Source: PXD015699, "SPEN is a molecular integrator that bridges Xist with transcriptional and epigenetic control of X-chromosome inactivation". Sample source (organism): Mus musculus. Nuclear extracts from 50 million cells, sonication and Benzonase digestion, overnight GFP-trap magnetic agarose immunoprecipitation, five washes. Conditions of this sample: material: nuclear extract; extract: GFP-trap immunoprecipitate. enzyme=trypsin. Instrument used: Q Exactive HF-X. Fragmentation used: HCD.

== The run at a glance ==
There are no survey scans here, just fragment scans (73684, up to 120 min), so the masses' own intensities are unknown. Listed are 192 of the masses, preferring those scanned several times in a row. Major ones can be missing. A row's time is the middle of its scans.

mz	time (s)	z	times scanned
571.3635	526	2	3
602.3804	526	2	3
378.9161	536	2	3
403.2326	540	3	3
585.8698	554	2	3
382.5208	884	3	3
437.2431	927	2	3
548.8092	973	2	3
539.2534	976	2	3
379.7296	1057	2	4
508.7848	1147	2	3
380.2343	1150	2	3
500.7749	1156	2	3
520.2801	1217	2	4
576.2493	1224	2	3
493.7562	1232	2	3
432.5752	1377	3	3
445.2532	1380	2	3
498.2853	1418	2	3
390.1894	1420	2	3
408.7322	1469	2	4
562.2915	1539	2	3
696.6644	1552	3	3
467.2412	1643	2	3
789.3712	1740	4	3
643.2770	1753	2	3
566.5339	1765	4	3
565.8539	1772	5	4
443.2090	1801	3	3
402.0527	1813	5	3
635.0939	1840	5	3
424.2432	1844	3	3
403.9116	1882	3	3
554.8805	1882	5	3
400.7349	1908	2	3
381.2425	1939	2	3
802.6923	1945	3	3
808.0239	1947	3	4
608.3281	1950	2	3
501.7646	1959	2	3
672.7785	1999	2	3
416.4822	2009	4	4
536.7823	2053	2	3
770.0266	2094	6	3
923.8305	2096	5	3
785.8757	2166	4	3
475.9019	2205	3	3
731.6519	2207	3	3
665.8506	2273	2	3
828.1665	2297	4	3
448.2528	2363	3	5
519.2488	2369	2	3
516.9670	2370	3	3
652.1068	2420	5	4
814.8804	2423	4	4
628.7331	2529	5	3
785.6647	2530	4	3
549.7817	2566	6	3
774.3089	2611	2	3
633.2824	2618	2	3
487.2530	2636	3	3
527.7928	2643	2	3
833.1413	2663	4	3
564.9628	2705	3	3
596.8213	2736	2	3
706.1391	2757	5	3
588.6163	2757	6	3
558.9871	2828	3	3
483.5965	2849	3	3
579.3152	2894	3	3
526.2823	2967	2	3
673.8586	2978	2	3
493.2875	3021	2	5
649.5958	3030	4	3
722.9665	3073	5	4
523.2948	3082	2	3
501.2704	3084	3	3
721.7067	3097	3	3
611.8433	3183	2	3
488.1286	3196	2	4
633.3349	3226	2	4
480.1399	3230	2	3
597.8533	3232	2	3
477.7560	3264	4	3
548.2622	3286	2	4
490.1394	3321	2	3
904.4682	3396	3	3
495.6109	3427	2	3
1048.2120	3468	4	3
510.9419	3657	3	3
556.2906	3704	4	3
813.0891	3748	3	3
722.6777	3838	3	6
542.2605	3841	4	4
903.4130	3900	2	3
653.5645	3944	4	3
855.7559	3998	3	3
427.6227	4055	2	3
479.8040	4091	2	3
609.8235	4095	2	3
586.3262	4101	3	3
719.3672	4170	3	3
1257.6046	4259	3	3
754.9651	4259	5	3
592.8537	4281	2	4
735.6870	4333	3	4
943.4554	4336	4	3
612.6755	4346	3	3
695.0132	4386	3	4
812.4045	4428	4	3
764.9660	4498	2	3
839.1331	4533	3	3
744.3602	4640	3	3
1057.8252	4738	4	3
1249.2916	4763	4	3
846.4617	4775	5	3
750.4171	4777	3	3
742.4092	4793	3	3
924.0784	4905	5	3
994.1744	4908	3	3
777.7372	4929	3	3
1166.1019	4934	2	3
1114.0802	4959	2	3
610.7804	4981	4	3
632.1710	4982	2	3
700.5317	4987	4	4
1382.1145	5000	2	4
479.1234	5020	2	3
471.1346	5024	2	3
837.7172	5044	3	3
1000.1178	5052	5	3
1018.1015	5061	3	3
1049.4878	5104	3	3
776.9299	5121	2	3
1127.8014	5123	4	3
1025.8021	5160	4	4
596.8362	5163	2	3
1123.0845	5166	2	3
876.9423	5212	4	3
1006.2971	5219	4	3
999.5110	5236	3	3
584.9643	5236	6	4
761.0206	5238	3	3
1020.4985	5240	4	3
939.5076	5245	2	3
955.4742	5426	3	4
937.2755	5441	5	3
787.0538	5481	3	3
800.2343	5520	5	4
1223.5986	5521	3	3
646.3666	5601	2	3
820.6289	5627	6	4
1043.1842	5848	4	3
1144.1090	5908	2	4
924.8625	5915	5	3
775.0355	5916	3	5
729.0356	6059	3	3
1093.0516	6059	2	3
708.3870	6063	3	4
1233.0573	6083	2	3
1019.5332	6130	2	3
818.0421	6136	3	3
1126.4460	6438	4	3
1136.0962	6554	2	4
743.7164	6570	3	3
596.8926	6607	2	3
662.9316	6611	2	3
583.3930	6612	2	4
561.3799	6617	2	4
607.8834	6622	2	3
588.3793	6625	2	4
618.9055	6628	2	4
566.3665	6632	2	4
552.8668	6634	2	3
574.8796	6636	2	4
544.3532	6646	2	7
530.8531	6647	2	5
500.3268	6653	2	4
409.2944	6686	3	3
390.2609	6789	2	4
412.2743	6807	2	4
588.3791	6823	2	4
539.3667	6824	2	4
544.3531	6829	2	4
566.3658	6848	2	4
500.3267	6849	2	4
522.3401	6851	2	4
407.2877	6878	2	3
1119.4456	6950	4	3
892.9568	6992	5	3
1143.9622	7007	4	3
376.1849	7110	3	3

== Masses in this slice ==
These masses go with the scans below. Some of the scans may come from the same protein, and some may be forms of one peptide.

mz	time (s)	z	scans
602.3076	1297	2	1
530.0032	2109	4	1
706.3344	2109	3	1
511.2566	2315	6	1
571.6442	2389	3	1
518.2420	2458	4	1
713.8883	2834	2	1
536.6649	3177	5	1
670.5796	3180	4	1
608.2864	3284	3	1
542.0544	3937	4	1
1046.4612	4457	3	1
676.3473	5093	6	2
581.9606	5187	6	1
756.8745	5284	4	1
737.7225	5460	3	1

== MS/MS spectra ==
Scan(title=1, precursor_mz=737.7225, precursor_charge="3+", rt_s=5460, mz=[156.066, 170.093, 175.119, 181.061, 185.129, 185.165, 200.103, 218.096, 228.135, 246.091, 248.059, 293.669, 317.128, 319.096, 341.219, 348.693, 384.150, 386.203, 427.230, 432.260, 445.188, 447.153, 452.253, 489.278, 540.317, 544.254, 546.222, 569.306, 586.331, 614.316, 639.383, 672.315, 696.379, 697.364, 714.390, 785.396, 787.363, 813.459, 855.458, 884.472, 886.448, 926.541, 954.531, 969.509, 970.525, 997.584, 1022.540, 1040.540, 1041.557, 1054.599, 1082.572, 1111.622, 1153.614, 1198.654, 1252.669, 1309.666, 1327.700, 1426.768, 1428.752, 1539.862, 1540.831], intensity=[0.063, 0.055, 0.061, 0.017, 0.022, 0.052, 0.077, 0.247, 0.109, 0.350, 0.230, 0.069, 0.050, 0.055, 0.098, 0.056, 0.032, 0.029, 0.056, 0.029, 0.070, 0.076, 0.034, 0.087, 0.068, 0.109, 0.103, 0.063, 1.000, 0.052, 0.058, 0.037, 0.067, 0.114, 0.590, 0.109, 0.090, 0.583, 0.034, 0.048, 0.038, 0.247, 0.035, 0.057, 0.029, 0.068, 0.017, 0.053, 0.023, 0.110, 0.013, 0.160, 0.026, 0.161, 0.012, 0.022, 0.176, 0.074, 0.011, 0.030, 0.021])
Peak annotations: -
ID: unidentified

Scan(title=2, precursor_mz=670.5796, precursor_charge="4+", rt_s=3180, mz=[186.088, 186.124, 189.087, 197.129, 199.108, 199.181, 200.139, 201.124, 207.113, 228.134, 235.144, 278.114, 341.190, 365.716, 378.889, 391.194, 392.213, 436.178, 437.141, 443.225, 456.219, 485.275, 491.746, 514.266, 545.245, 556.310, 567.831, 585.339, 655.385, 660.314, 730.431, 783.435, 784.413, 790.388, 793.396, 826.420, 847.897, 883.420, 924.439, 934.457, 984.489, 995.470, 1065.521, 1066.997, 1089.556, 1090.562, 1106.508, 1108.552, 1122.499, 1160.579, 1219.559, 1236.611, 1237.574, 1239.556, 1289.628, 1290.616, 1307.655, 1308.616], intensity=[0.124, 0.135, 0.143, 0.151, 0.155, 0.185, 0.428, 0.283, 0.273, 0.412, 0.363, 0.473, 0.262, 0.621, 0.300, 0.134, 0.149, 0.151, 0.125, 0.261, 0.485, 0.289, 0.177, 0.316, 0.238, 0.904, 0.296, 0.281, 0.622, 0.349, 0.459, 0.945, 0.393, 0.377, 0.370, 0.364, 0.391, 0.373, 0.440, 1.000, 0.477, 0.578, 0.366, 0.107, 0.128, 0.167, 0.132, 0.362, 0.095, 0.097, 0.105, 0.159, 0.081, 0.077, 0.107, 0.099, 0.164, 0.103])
Peak annotations: {"341.190": "y3 +GHK", "456.219": "y4 +N[Deamidated]", "793.396": "y7 +SHL", "924.439": "y8 +M", "995.470": "y9 +A", "1108.552": "y10 +L", "1236.611": "y11 +Q", "1307.655": "y12 +A", "790.388": "y15++ +GSQ", "847.897": "y16++ +D", "883.420": "y17++ +A", "443.225": "b4", "556.310": "b5 +L", "655.385": "b6 +V", "783.435": "b7 +Q", "1090.562": "y10-H2O", "1289.628": "y12-H2O", "1290.616": "y12-NH3", "186.088": "NA internal", "200.139": "VQ-CO internal", "228.134": "VQ internal"}
ID: KENALVQMADGSQAQLAMSHLN[Deamidated]GHK (0.98)
From: Polypyrimidine tract-binding protein 1 (Ptbp1, P17225)

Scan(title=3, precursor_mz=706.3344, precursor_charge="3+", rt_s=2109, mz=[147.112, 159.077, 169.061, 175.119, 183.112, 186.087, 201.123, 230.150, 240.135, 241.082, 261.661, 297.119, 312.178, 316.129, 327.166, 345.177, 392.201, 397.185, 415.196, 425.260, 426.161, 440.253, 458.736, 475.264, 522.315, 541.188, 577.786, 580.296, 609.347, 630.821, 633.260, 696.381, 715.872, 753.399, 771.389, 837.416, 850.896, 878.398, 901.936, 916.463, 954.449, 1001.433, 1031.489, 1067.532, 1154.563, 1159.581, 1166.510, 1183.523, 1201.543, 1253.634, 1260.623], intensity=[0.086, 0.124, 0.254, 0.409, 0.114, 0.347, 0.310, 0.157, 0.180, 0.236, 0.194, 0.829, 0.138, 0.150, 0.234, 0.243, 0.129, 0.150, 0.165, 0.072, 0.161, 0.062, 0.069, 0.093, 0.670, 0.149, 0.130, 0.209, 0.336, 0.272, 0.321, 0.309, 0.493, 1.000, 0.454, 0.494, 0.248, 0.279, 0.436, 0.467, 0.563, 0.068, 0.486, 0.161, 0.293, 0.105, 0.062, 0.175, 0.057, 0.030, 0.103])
Peak annotations: {"175.119": "y1 +R", "312.178": "y2 +H", "425.260": "y3 +L", "522.315": "y4 +P", "261.661": "y4++", "609.347": "y5 +S", "696.381": "y6 +S", "753.399": "y7 +G", "916.463": "y8 +Y", "458.736": "y8++", "1031.489": "y9 +D", "1159.581": "y10 +K", "580.296": "y10++", "1260.623": "y11 +T", "630.821": "y11++", "715.872": "y13++ +GL", "837.416": "y15++ +DQ", "901.936": "y16++ +E", "1201.543": "b11", "771.389": "y14-NH3++", "169.061": "b2-H2O", "297.119": "b3-H2O", "426.161": "b4-H2O", "541.188": "b5-H2O", "1183.523": "b11-H2O", "159.077": "a2", "186.087": "GQ internal", "230.150": "TK internal"}
ID: EGQEDQGLTKDYGSSPLHR (0.99)
From: Polypyrimidine tract-binding protein 1 (Ptbp1, P17225)
Probably mixed in: ASVSITFDNSDKK, 2+, precursor 706.36. Ions: y1 147.112, b4 345.177, y8 954.449, y9 1067.532, y10 1154.563, y11 1253.634

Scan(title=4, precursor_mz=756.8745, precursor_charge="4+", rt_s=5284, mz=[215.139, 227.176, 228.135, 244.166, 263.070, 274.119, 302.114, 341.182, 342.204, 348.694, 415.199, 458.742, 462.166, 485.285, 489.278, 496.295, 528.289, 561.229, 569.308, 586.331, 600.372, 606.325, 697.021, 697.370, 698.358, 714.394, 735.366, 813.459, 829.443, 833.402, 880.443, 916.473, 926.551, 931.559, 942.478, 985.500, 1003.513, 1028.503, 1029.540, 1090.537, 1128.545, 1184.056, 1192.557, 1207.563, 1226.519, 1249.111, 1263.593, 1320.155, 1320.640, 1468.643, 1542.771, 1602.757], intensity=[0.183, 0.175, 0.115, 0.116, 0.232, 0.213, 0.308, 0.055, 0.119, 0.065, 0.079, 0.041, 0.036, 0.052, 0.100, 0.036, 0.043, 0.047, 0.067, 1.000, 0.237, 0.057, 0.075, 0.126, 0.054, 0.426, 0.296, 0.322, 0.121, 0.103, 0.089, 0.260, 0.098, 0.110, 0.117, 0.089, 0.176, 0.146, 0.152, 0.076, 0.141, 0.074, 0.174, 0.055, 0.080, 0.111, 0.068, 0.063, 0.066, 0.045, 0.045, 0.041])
Peak annotations: {"600.372": "y5", "829.443": "y7 +ND", "916.473": "y8 +S", "458.742": "y8++", "1192.557": "y21++", "1249.111": "y22++ +L", "227.176": "b2 +LI", "342.204": "b3 +D", "528.289": "b4 +W", "735.366": "y13-H2O++", "1184.056": "y21-NH3++", "341.182": "PDK internal", "415.199": "IDW internal"}
ID: LIDWLEDAESHLDSELEISNDPDKIK (0.90)
From: Microtubule-actin cross-linking factor 1, isoforms 1/2/3/4 (Macf1, Q9QXZ0)

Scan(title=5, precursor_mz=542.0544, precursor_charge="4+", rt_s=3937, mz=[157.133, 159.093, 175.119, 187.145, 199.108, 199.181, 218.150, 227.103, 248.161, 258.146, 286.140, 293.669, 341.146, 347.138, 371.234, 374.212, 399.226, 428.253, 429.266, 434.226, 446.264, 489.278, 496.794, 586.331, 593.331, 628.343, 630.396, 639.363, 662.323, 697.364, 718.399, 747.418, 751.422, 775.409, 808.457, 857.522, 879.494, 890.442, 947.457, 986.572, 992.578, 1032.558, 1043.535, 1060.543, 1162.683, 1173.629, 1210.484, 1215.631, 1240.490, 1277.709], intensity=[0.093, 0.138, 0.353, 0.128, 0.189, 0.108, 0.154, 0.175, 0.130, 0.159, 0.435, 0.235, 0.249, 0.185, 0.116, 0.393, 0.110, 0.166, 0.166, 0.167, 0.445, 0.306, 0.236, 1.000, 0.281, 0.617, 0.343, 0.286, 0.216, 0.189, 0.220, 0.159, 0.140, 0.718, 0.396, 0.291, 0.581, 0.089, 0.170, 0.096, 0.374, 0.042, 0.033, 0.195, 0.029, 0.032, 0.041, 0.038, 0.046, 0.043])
Peak annotations: {"248.161": "y2 +TK", "446.264": "y4 +PT", "593.331": "y5 +F", "808.457": "y7 +SK", "879.494": "y8 +A", "992.578": "y9 +L", "496.794": "y9++", "1162.683": "y11 +GI", "1277.709": "y12 +D", "639.363": "y12++", "628.343": "b5", "775.409": "b6 +F", "1060.543": "b9 +IDG", "1173.629": "b10 +I", "428.253": "y4-H2O", "187.145": "a2", "747.418": "a6", "199.108": "PT internal", "286.140": "IDG internal", "399.226": "IDGI internal"}
ID: ITRQEFIDGILASKFPTTK (0.99)
From: Microtubule-actin cross-linking factor 1, isoforms 1/2/3/4 (Macf1, Q9QXZ0)

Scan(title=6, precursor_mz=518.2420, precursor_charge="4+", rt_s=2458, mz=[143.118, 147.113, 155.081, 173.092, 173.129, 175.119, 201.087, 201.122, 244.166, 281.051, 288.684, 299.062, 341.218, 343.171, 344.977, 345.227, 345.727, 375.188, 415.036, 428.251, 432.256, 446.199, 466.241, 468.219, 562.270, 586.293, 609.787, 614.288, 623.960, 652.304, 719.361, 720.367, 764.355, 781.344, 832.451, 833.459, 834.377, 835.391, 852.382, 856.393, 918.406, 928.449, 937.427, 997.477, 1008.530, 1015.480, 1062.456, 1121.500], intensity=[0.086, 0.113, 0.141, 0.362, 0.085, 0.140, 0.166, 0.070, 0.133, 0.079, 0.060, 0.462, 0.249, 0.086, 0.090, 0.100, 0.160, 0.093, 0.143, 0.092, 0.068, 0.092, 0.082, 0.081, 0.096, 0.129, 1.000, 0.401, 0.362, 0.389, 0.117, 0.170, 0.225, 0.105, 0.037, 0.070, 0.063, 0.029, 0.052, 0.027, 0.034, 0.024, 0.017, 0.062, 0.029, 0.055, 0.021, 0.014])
Peak annotations: {"175.119": "y1 +R", "375.188": "y6++", "468.219": "y8++ +AD", "1121.500": "y9 +W", "609.787": "y10++ +P", "764.355": "y13++ +PPD", "623.960": "y16+++ +ADR", "201.087": "b2 +AE", "852.382": "b8", "918.406": "y8-NH3", "834.377": "b8-H2O", "781.344": "b14-NH3++", "173.092": "a2", "343.171": "ADR internal", "466.241": "DRPP internal"}
ID: AEADRPPDPWADRTEMGR (0.90)
From: Microtubule cross-linking factor 1 (Mtcl1, Q3UHU5)

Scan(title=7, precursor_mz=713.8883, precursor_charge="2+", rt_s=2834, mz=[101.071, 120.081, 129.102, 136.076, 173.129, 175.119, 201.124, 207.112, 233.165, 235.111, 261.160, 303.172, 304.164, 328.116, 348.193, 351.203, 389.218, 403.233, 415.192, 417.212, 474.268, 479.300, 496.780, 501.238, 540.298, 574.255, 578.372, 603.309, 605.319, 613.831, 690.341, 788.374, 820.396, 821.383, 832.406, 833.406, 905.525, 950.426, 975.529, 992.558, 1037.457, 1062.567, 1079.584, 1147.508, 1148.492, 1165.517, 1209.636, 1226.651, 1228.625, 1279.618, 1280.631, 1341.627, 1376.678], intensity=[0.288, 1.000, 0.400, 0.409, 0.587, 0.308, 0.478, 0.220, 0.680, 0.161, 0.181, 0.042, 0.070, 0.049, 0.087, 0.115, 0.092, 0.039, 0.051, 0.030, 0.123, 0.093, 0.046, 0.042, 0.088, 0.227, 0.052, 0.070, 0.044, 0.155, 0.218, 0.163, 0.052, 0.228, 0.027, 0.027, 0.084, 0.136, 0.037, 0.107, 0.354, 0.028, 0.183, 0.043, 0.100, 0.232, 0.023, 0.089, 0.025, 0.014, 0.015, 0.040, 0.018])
Peak annotations: {"351.203": "y3 +GFK", "479.300": "y4 +K", "578.372": "y5 +V", "905.525": "y9", "992.558": "y10 +S", "496.780": "y10++", "1079.584": "y11 +S", "540.298": "y11++", "1226.651": "y12 +F", "613.831": "y12++", "201.124": "b2 +SL", "348.193": "b3 +F", "129.102": "y1-H2O", "975.529": "y10-NH3", "1062.567": "y11-NH3", "1209.636": "y12-NH3", "605.319": "y12-NH3++", "417.212": "b4-H2O", "173.129": "a2", "120.081": "immonium F"}
ID: SLFSSNGGVVKGFK (0.99)
From: Polypyrimidine tract-binding protein 1 (Ptbp1, P17225)

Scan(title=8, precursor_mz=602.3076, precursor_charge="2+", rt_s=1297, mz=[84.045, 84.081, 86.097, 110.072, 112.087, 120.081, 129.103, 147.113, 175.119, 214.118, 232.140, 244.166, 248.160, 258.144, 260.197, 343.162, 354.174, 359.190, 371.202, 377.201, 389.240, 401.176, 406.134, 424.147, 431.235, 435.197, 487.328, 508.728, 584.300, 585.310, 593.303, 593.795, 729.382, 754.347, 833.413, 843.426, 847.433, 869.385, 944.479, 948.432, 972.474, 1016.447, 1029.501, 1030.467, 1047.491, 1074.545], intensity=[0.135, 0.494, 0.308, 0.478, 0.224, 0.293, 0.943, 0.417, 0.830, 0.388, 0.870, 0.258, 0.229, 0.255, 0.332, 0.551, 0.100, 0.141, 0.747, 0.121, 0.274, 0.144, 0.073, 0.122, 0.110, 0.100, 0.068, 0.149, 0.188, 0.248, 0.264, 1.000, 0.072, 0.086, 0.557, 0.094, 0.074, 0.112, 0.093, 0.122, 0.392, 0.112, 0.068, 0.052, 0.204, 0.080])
Peak annotations: {"175.119": "y1 +R", "232.140": "y2 +G", "833.413": "y9", "948.432": "y10 +D", "1047.491": "y11 +V", "371.202": "b3 +RVD", "729.382": "b7", "843.426": "b9 +GG", "972.474": "b10 +E", "1029.501": "b11 +G", "401.176": "y4-NH3", "1030.467": "y11-NH3", "354.174": "b3-NH3", "944.479": "a10", "593.303": "p-H2O++", "593.795": "p-NH3++", "359.190": "SIAS internal", "84.045": "immonium E-H2O", "86.097": "immonium L/I", "112.087": "immonium R-NH3"}
ID: RVDSIASGGEGR (0.99)
From: Microtubule cross-linking factor 1 (Mtcl1, Q3UHU5)

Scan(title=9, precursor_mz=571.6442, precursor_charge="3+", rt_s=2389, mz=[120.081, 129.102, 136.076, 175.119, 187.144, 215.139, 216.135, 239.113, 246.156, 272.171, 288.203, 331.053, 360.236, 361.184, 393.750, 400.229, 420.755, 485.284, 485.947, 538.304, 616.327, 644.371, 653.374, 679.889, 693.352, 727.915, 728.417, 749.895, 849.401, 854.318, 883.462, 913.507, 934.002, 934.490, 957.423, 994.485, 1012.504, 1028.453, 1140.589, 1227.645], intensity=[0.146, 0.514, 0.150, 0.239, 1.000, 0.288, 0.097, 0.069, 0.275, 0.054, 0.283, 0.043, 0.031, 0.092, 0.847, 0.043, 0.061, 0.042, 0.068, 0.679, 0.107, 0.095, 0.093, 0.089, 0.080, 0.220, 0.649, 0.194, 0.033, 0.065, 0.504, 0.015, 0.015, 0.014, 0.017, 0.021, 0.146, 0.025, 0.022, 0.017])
Peak annotations: {"175.119": "y1 +R", "272.171": "y2 +P", "400.229": "y3 +Q", "883.462": "y8", "1012.504": "y9 +E", "1140.589": "y10 +K", "693.352": "y13++ +GTS", "749.895": "y14++ +L", "215.139": "b2 +TI", "994.485": "y9-H2O", "187.144": "a2"}
ID: TILGTSKEPSLGEQPR (0.99)
From: Microtubule cross-linking factor 1 (Mtcl1, Q3UHU5)

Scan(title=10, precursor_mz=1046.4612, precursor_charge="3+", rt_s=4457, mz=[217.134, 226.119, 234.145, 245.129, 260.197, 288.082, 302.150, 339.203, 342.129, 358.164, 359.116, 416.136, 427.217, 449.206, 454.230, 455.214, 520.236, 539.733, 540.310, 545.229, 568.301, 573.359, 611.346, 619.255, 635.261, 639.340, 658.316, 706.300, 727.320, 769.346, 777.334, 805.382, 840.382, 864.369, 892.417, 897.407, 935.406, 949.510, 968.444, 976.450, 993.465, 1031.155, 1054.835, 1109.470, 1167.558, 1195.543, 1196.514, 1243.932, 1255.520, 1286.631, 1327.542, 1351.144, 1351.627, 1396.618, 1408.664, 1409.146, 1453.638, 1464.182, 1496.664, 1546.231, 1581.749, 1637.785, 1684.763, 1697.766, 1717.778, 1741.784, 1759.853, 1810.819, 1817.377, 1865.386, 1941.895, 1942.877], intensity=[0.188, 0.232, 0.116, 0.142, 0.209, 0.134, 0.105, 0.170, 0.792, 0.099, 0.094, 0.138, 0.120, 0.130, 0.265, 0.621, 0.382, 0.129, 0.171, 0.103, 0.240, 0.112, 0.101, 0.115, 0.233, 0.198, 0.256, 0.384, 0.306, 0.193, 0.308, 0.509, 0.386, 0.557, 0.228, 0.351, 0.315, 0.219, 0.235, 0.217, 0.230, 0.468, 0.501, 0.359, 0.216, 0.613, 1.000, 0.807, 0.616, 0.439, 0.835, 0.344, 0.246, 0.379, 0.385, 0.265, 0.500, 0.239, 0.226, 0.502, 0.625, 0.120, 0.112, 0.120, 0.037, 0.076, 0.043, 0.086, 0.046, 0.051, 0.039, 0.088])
Peak annotations: {"234.145": "y2 +SK", "520.236": "y5 +GND", "635.261": "y6 +N[Deamidated]", "706.300": "y7 +A", "777.334": "y8 +A", "864.369": "y9 +S", "935.406": "y10 +A", "1109.470": "y12 +SS", "1196.514": "y13 +S", "1327.542": "y14 +M", "1684.763": "y17 +PFI", "1741.784": "y18 +G", "545.229": "b5", "658.316": "b6 +L", "805.382": "b7 +F", "892.417": "b8 +S", "993.465": "b9 +T", "1195.543": "b11 +CV", "1396.618": "b13 +SN", "1453.638": "b14 +G", "727.320": "b14++", "1697.766": "b16 +PF", "1941.895": "b18 +IM", "539.733": "b10-H2O++", "840.382": "b16-H2O++", "897.407": "b17-NH3++", "217.134": "PF-CO internal", "245.129": "PF internal", "302.150": "GPF internal"}
ID: RGSDELFSTCVSNGPFIMSSSASAAN[Deamidated]GNDSK (0.99)
From: Polypyrimidine tract-binding protein 1 (Ptbp1, P17225)

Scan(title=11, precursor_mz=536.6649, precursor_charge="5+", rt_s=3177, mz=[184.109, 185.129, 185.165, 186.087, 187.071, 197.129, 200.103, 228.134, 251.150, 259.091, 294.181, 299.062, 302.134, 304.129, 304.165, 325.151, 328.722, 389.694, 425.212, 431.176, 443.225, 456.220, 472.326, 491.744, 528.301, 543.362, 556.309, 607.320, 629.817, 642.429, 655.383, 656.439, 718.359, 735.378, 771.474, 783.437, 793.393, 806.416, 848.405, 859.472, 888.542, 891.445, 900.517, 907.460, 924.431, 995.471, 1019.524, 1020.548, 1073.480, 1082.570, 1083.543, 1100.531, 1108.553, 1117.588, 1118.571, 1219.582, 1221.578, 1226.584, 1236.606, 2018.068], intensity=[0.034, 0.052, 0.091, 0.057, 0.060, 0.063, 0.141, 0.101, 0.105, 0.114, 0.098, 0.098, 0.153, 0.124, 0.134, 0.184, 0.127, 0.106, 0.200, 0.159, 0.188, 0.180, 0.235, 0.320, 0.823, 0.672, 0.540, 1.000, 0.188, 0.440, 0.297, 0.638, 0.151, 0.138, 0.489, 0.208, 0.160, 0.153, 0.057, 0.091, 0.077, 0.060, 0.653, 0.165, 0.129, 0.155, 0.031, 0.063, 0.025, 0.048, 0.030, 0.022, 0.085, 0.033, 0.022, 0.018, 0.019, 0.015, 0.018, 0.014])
Same neutral mass as scan 2, in a different charge state and at about the same time. Shared peaks include that scan's b6, b7, y4, y7, y8, y9, y10 and y11.
Peak annotations: {"456.220": "y4", "793.393": "y7 +SHL", "924.431": "y8 +M", "995.471": "y9 +A", "1108.553": "y10 +L", "1236.606": "y11 +Q", "718.359": "y13++ +QA", "443.225": "b4", "556.309": "b5 +L", "655.383": "b6 +V", "783.437": "b7 +Q", "1100.531": "b10 +MAD", "1219.582": "y11-NH3", "425.212": "b4-H2O", "1226.584": "b12-H2O"}
ID: KENALVQMADGSQAQLAMSHLN[Deamidated]GHK (0.90)
From: Polypyrimidine tract-binding protein 1 (Ptbp1, P17225)

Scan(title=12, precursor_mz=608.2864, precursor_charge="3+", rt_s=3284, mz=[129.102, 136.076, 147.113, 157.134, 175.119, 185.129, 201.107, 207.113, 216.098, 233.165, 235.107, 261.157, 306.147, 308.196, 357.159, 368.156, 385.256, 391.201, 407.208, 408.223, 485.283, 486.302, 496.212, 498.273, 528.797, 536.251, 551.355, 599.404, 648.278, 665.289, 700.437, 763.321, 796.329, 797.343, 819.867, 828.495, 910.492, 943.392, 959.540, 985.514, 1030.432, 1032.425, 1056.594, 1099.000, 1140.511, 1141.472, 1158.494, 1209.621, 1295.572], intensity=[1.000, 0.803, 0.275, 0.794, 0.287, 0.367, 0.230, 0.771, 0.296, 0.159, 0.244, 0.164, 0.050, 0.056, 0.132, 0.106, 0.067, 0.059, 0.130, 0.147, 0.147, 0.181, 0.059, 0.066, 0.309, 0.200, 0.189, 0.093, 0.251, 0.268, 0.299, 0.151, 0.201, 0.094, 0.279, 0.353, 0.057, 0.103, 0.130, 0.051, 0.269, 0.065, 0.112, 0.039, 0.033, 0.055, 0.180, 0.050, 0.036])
Peak annotations: {"175.119": "y1 +R", "407.208": "y3 +MT", "536.251": "y4 +E", "665.289": "y5 +E", "796.329": "y6 +M", "943.392": "y7 +F", "1030.432": "y8 +S", "1158.494": "y9 +Q", "648.278": "y10++ +H", "763.321": "y12++ +TE", "819.867": "y13++ +I", "185.129": "b2 +AL", "1141.472": "y9-NH3", "157.134": "a2", "368.156": "TEH internal", "496.212": "TEHQ internal"}
ID: ALITEHQSFMEEMTR (0.99)
From: Microtubule-actin cross-linking factor 1, isoforms 1/2/3/4 (Macf1, Q9QXZ0)

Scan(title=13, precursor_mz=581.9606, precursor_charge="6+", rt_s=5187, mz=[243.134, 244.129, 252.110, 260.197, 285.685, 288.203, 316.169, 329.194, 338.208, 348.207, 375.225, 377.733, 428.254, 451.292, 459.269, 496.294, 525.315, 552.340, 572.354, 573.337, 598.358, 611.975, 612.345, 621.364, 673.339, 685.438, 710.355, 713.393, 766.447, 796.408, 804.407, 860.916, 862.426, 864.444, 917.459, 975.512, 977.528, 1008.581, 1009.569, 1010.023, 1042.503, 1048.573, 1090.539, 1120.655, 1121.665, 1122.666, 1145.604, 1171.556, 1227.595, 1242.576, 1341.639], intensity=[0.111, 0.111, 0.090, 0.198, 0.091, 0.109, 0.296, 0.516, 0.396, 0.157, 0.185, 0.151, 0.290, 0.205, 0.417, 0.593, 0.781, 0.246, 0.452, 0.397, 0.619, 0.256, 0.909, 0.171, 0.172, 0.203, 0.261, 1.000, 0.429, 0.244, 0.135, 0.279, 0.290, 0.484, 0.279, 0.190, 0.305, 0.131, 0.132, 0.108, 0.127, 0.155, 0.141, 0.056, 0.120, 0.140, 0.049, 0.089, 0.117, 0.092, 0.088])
Peak annotations: {"288.203": "y2 +LR", "862.426": "y7", "975.512": "y8 +L", "1090.539": "y9 +D", "1227.595": "y10 +H", "860.916": "y14++", "917.459": "y15++ +I", "611.975": "y15+++", "316.169": "b3 +MAL", "1042.503": "b10", "1171.556": "b11 +E", "1242.576": "b12 +A", "244.129": "GSV internal"}
ID: MALIQMGSVE[Dehydrated]EAVQALIELHNHDLGENHHLR (0.15); else MALIQMGS[Dehydrated]VEEAVQALIELHNHDLGENHHLR (0.15); else MALIQMGSVEE[Dehydrated]AVQALIELHNHDLGENHHLR (0.05)
Same sequence; the site is what is uncertain.
From: Polypyrimidine tract-binding protein 1 (Ptbp1, P17225), if the peptide is right

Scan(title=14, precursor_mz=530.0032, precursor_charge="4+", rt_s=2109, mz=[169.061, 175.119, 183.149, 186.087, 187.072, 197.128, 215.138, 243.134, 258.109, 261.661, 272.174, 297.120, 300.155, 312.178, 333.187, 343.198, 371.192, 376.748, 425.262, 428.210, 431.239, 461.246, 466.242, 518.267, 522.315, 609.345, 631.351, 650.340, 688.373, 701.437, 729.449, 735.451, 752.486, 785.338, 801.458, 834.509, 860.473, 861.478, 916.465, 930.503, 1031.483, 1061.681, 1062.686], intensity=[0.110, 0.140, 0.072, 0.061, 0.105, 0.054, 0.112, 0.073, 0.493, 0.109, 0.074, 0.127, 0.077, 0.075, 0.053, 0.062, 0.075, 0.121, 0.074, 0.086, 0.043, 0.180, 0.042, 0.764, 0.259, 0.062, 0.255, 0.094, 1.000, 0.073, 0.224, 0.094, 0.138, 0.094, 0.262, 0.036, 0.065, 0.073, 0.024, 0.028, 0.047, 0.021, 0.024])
The same neutral mass as scan 3, in a different charge state and at about the same time. The peaks in common include that scan's y1, y2, y3, y4, y4++, y5, y8 and y9.
Peak annotations: {"175.119": "y1 +R", "312.178": "y2 +H", "425.262": "y3 +L", "522.315": "y4 +P", "261.661": "y4++", "609.345": "y5 +S", "916.465": "y8 +YGS", "1031.483": "y9 +D", "187.072": "b2 +EG", "169.061": "b2-H2O", "297.120": "b3-H2O"}
ID: EGQEDQGLTKDYGSSPLHR (0.90)
From: Polypyrimidine tract-binding protein 1 (Ptbp1, P17225)

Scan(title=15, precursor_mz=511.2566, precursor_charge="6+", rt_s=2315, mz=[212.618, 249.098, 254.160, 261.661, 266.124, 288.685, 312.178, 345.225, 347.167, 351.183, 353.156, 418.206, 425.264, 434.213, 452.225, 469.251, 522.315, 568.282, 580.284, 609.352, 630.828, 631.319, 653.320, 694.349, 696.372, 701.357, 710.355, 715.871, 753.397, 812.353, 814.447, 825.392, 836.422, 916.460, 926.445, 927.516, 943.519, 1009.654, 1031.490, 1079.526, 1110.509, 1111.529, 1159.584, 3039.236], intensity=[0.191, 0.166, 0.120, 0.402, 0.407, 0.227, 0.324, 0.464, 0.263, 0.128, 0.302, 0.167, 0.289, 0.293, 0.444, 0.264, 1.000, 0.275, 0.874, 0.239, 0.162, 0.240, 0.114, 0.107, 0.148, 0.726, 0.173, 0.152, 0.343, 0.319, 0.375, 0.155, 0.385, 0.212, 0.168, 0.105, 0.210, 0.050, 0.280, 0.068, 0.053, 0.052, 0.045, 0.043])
Relative to scan 14, the neutral mass is about 945.51 Da heavier. Shared peaks include that scan's y2, y3, y4, y4++, y5, y8 and y9.
Peak annotations: {"312.178": "y2 +HR", "425.264": "y3 +L", "522.315": "y4 +P", "261.661": "y4++", "609.352": "y5 +S", "696.372": "y6 +S", "753.397": "y7 +G", "916.460": "y8 +Y", "1031.490": "y9 +D", "1159.584": "y10 +K", "715.871": "y13++ +GLT", "266.124": "b2 +HQ", "353.156": "b3 +S", "452.225": "b4 +V", "580.284": "b5 +Q", "630.828": "b11++", "249.098": "b2-NH3", "434.213": "b4-H2O", "254.160": "PR internal", "568.282": "PREGQ internal"}
ID: HQSVQLPREGQEDQGLTKDYGSSPLHR (0.99)
From: Polypyrimidine tract-binding protein 1 (Ptbp1, P17225)

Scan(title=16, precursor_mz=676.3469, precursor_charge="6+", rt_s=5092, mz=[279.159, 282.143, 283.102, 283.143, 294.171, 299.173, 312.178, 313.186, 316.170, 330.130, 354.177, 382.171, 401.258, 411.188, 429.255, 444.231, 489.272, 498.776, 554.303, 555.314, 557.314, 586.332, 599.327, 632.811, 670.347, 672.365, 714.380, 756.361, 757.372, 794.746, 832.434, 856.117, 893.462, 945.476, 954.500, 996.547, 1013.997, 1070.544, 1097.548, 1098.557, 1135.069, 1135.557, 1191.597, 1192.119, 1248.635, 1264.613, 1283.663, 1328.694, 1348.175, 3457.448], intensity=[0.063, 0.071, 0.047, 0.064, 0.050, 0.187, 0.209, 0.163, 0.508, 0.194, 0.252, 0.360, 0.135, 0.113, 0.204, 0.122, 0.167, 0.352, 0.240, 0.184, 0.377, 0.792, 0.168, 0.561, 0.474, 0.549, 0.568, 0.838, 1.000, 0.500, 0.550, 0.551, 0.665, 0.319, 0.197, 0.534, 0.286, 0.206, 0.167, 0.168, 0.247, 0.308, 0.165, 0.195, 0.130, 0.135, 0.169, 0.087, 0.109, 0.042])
Peak annotations: {"945.476": "y16++", "1013.997": "y17++ +H", "1070.544": "y18++ +L", "1135.069": "y19++ +E", "1191.597": "y20++ +I", "794.746": "y20+++", "832.434": "y21+++ +L", "1283.663": "y22++ +A", "856.117": "y22+++", "316.170": "b3 +MAL", "429.255": "b4 +I", "557.314": "b5 +Q", "670.347": "b6-H2O", "401.258": "a4", "299.173": "AVQ internal", "313.186": "QAL internal", "330.130": "EEA internal"}
ID: MALIQMGSVEEAVQALIELHNHDLGENHHLRVSFSK (0.90)
From: Polypyrimidine tract-binding protein 1 (Ptbp1, P17225)

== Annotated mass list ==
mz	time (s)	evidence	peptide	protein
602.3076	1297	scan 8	RVDSIASGGEGR	Mtcl1
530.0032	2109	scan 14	EGQEDQGLTKDYGSSPLHR	Ptbp1
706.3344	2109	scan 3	EGQEDQGLTKDYGSSPLHR	Ptbp1
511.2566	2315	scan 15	HQSVQLPREGQEDQGLTKDYGSSPLHR	Ptbp1
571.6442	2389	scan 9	TILGTSKEPSLGEQPR	Mtcl1
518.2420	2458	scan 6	AEADRPPDPWADRTEMGR	Mtcl1
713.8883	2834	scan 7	SLFSSNGGVVKGFK	Ptbp1
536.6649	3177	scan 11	KENALVQMADGSQAQLAMSHLN[Deamidated]GHK	Ptbp1
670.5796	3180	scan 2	KENALVQMADGSQAQLAMSHLN[Deamidated]GHK	Ptbp1
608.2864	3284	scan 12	ALITEHQSFMEEMTR	Macf1
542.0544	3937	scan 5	ITRQEFIDGILASKFPTTK	Macf1
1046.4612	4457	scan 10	RGSDELFSTCVSNGPFIMSSSASAAN[Deamidated]GNDSK	Ptbp1
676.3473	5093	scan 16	MALIQMGSVEEAVQALIELHNHDLGENHHLRVSFSK	Ptbp1
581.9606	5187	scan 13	MALIQMGSVE[Dehydrated]EAVQALIELHNHDLGENHHLR (only a guess)	Ptbp1, if the peptide is right
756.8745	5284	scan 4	LIDWLEDAESHLDSELEISNDPDKIK	Macf1
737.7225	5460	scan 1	not assigned	-

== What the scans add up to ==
- Scans 2, 3, 7, 10, 11, 14, 15 and 16: 6 peptides of Polypyrimidine tract-binding protein 1 (Ptbp1, P17225). These scans cover residues 14-44, 398-422, 435-461, 496-509 and 517-552 of its 555 residues. Scan 13 may belong here too.
- Scans 4, 5 and 12: 3 peptides of Microtubule-actin cross-linking factor 1, isoforms 1/2/3/4 (Macf1, Q9QXZ0). These scans cover residues 6519-6544, 6874-6888 and 7021-7039 of its 7354 residues.
- Scans 6, 8 and 9: 3 peptides of Microtubule cross-linking factor 1 (Mtcl1, Q3UHU5). These scans cover residues 303-318, 1429-1446 and 1507-1518 of its 1945 residues.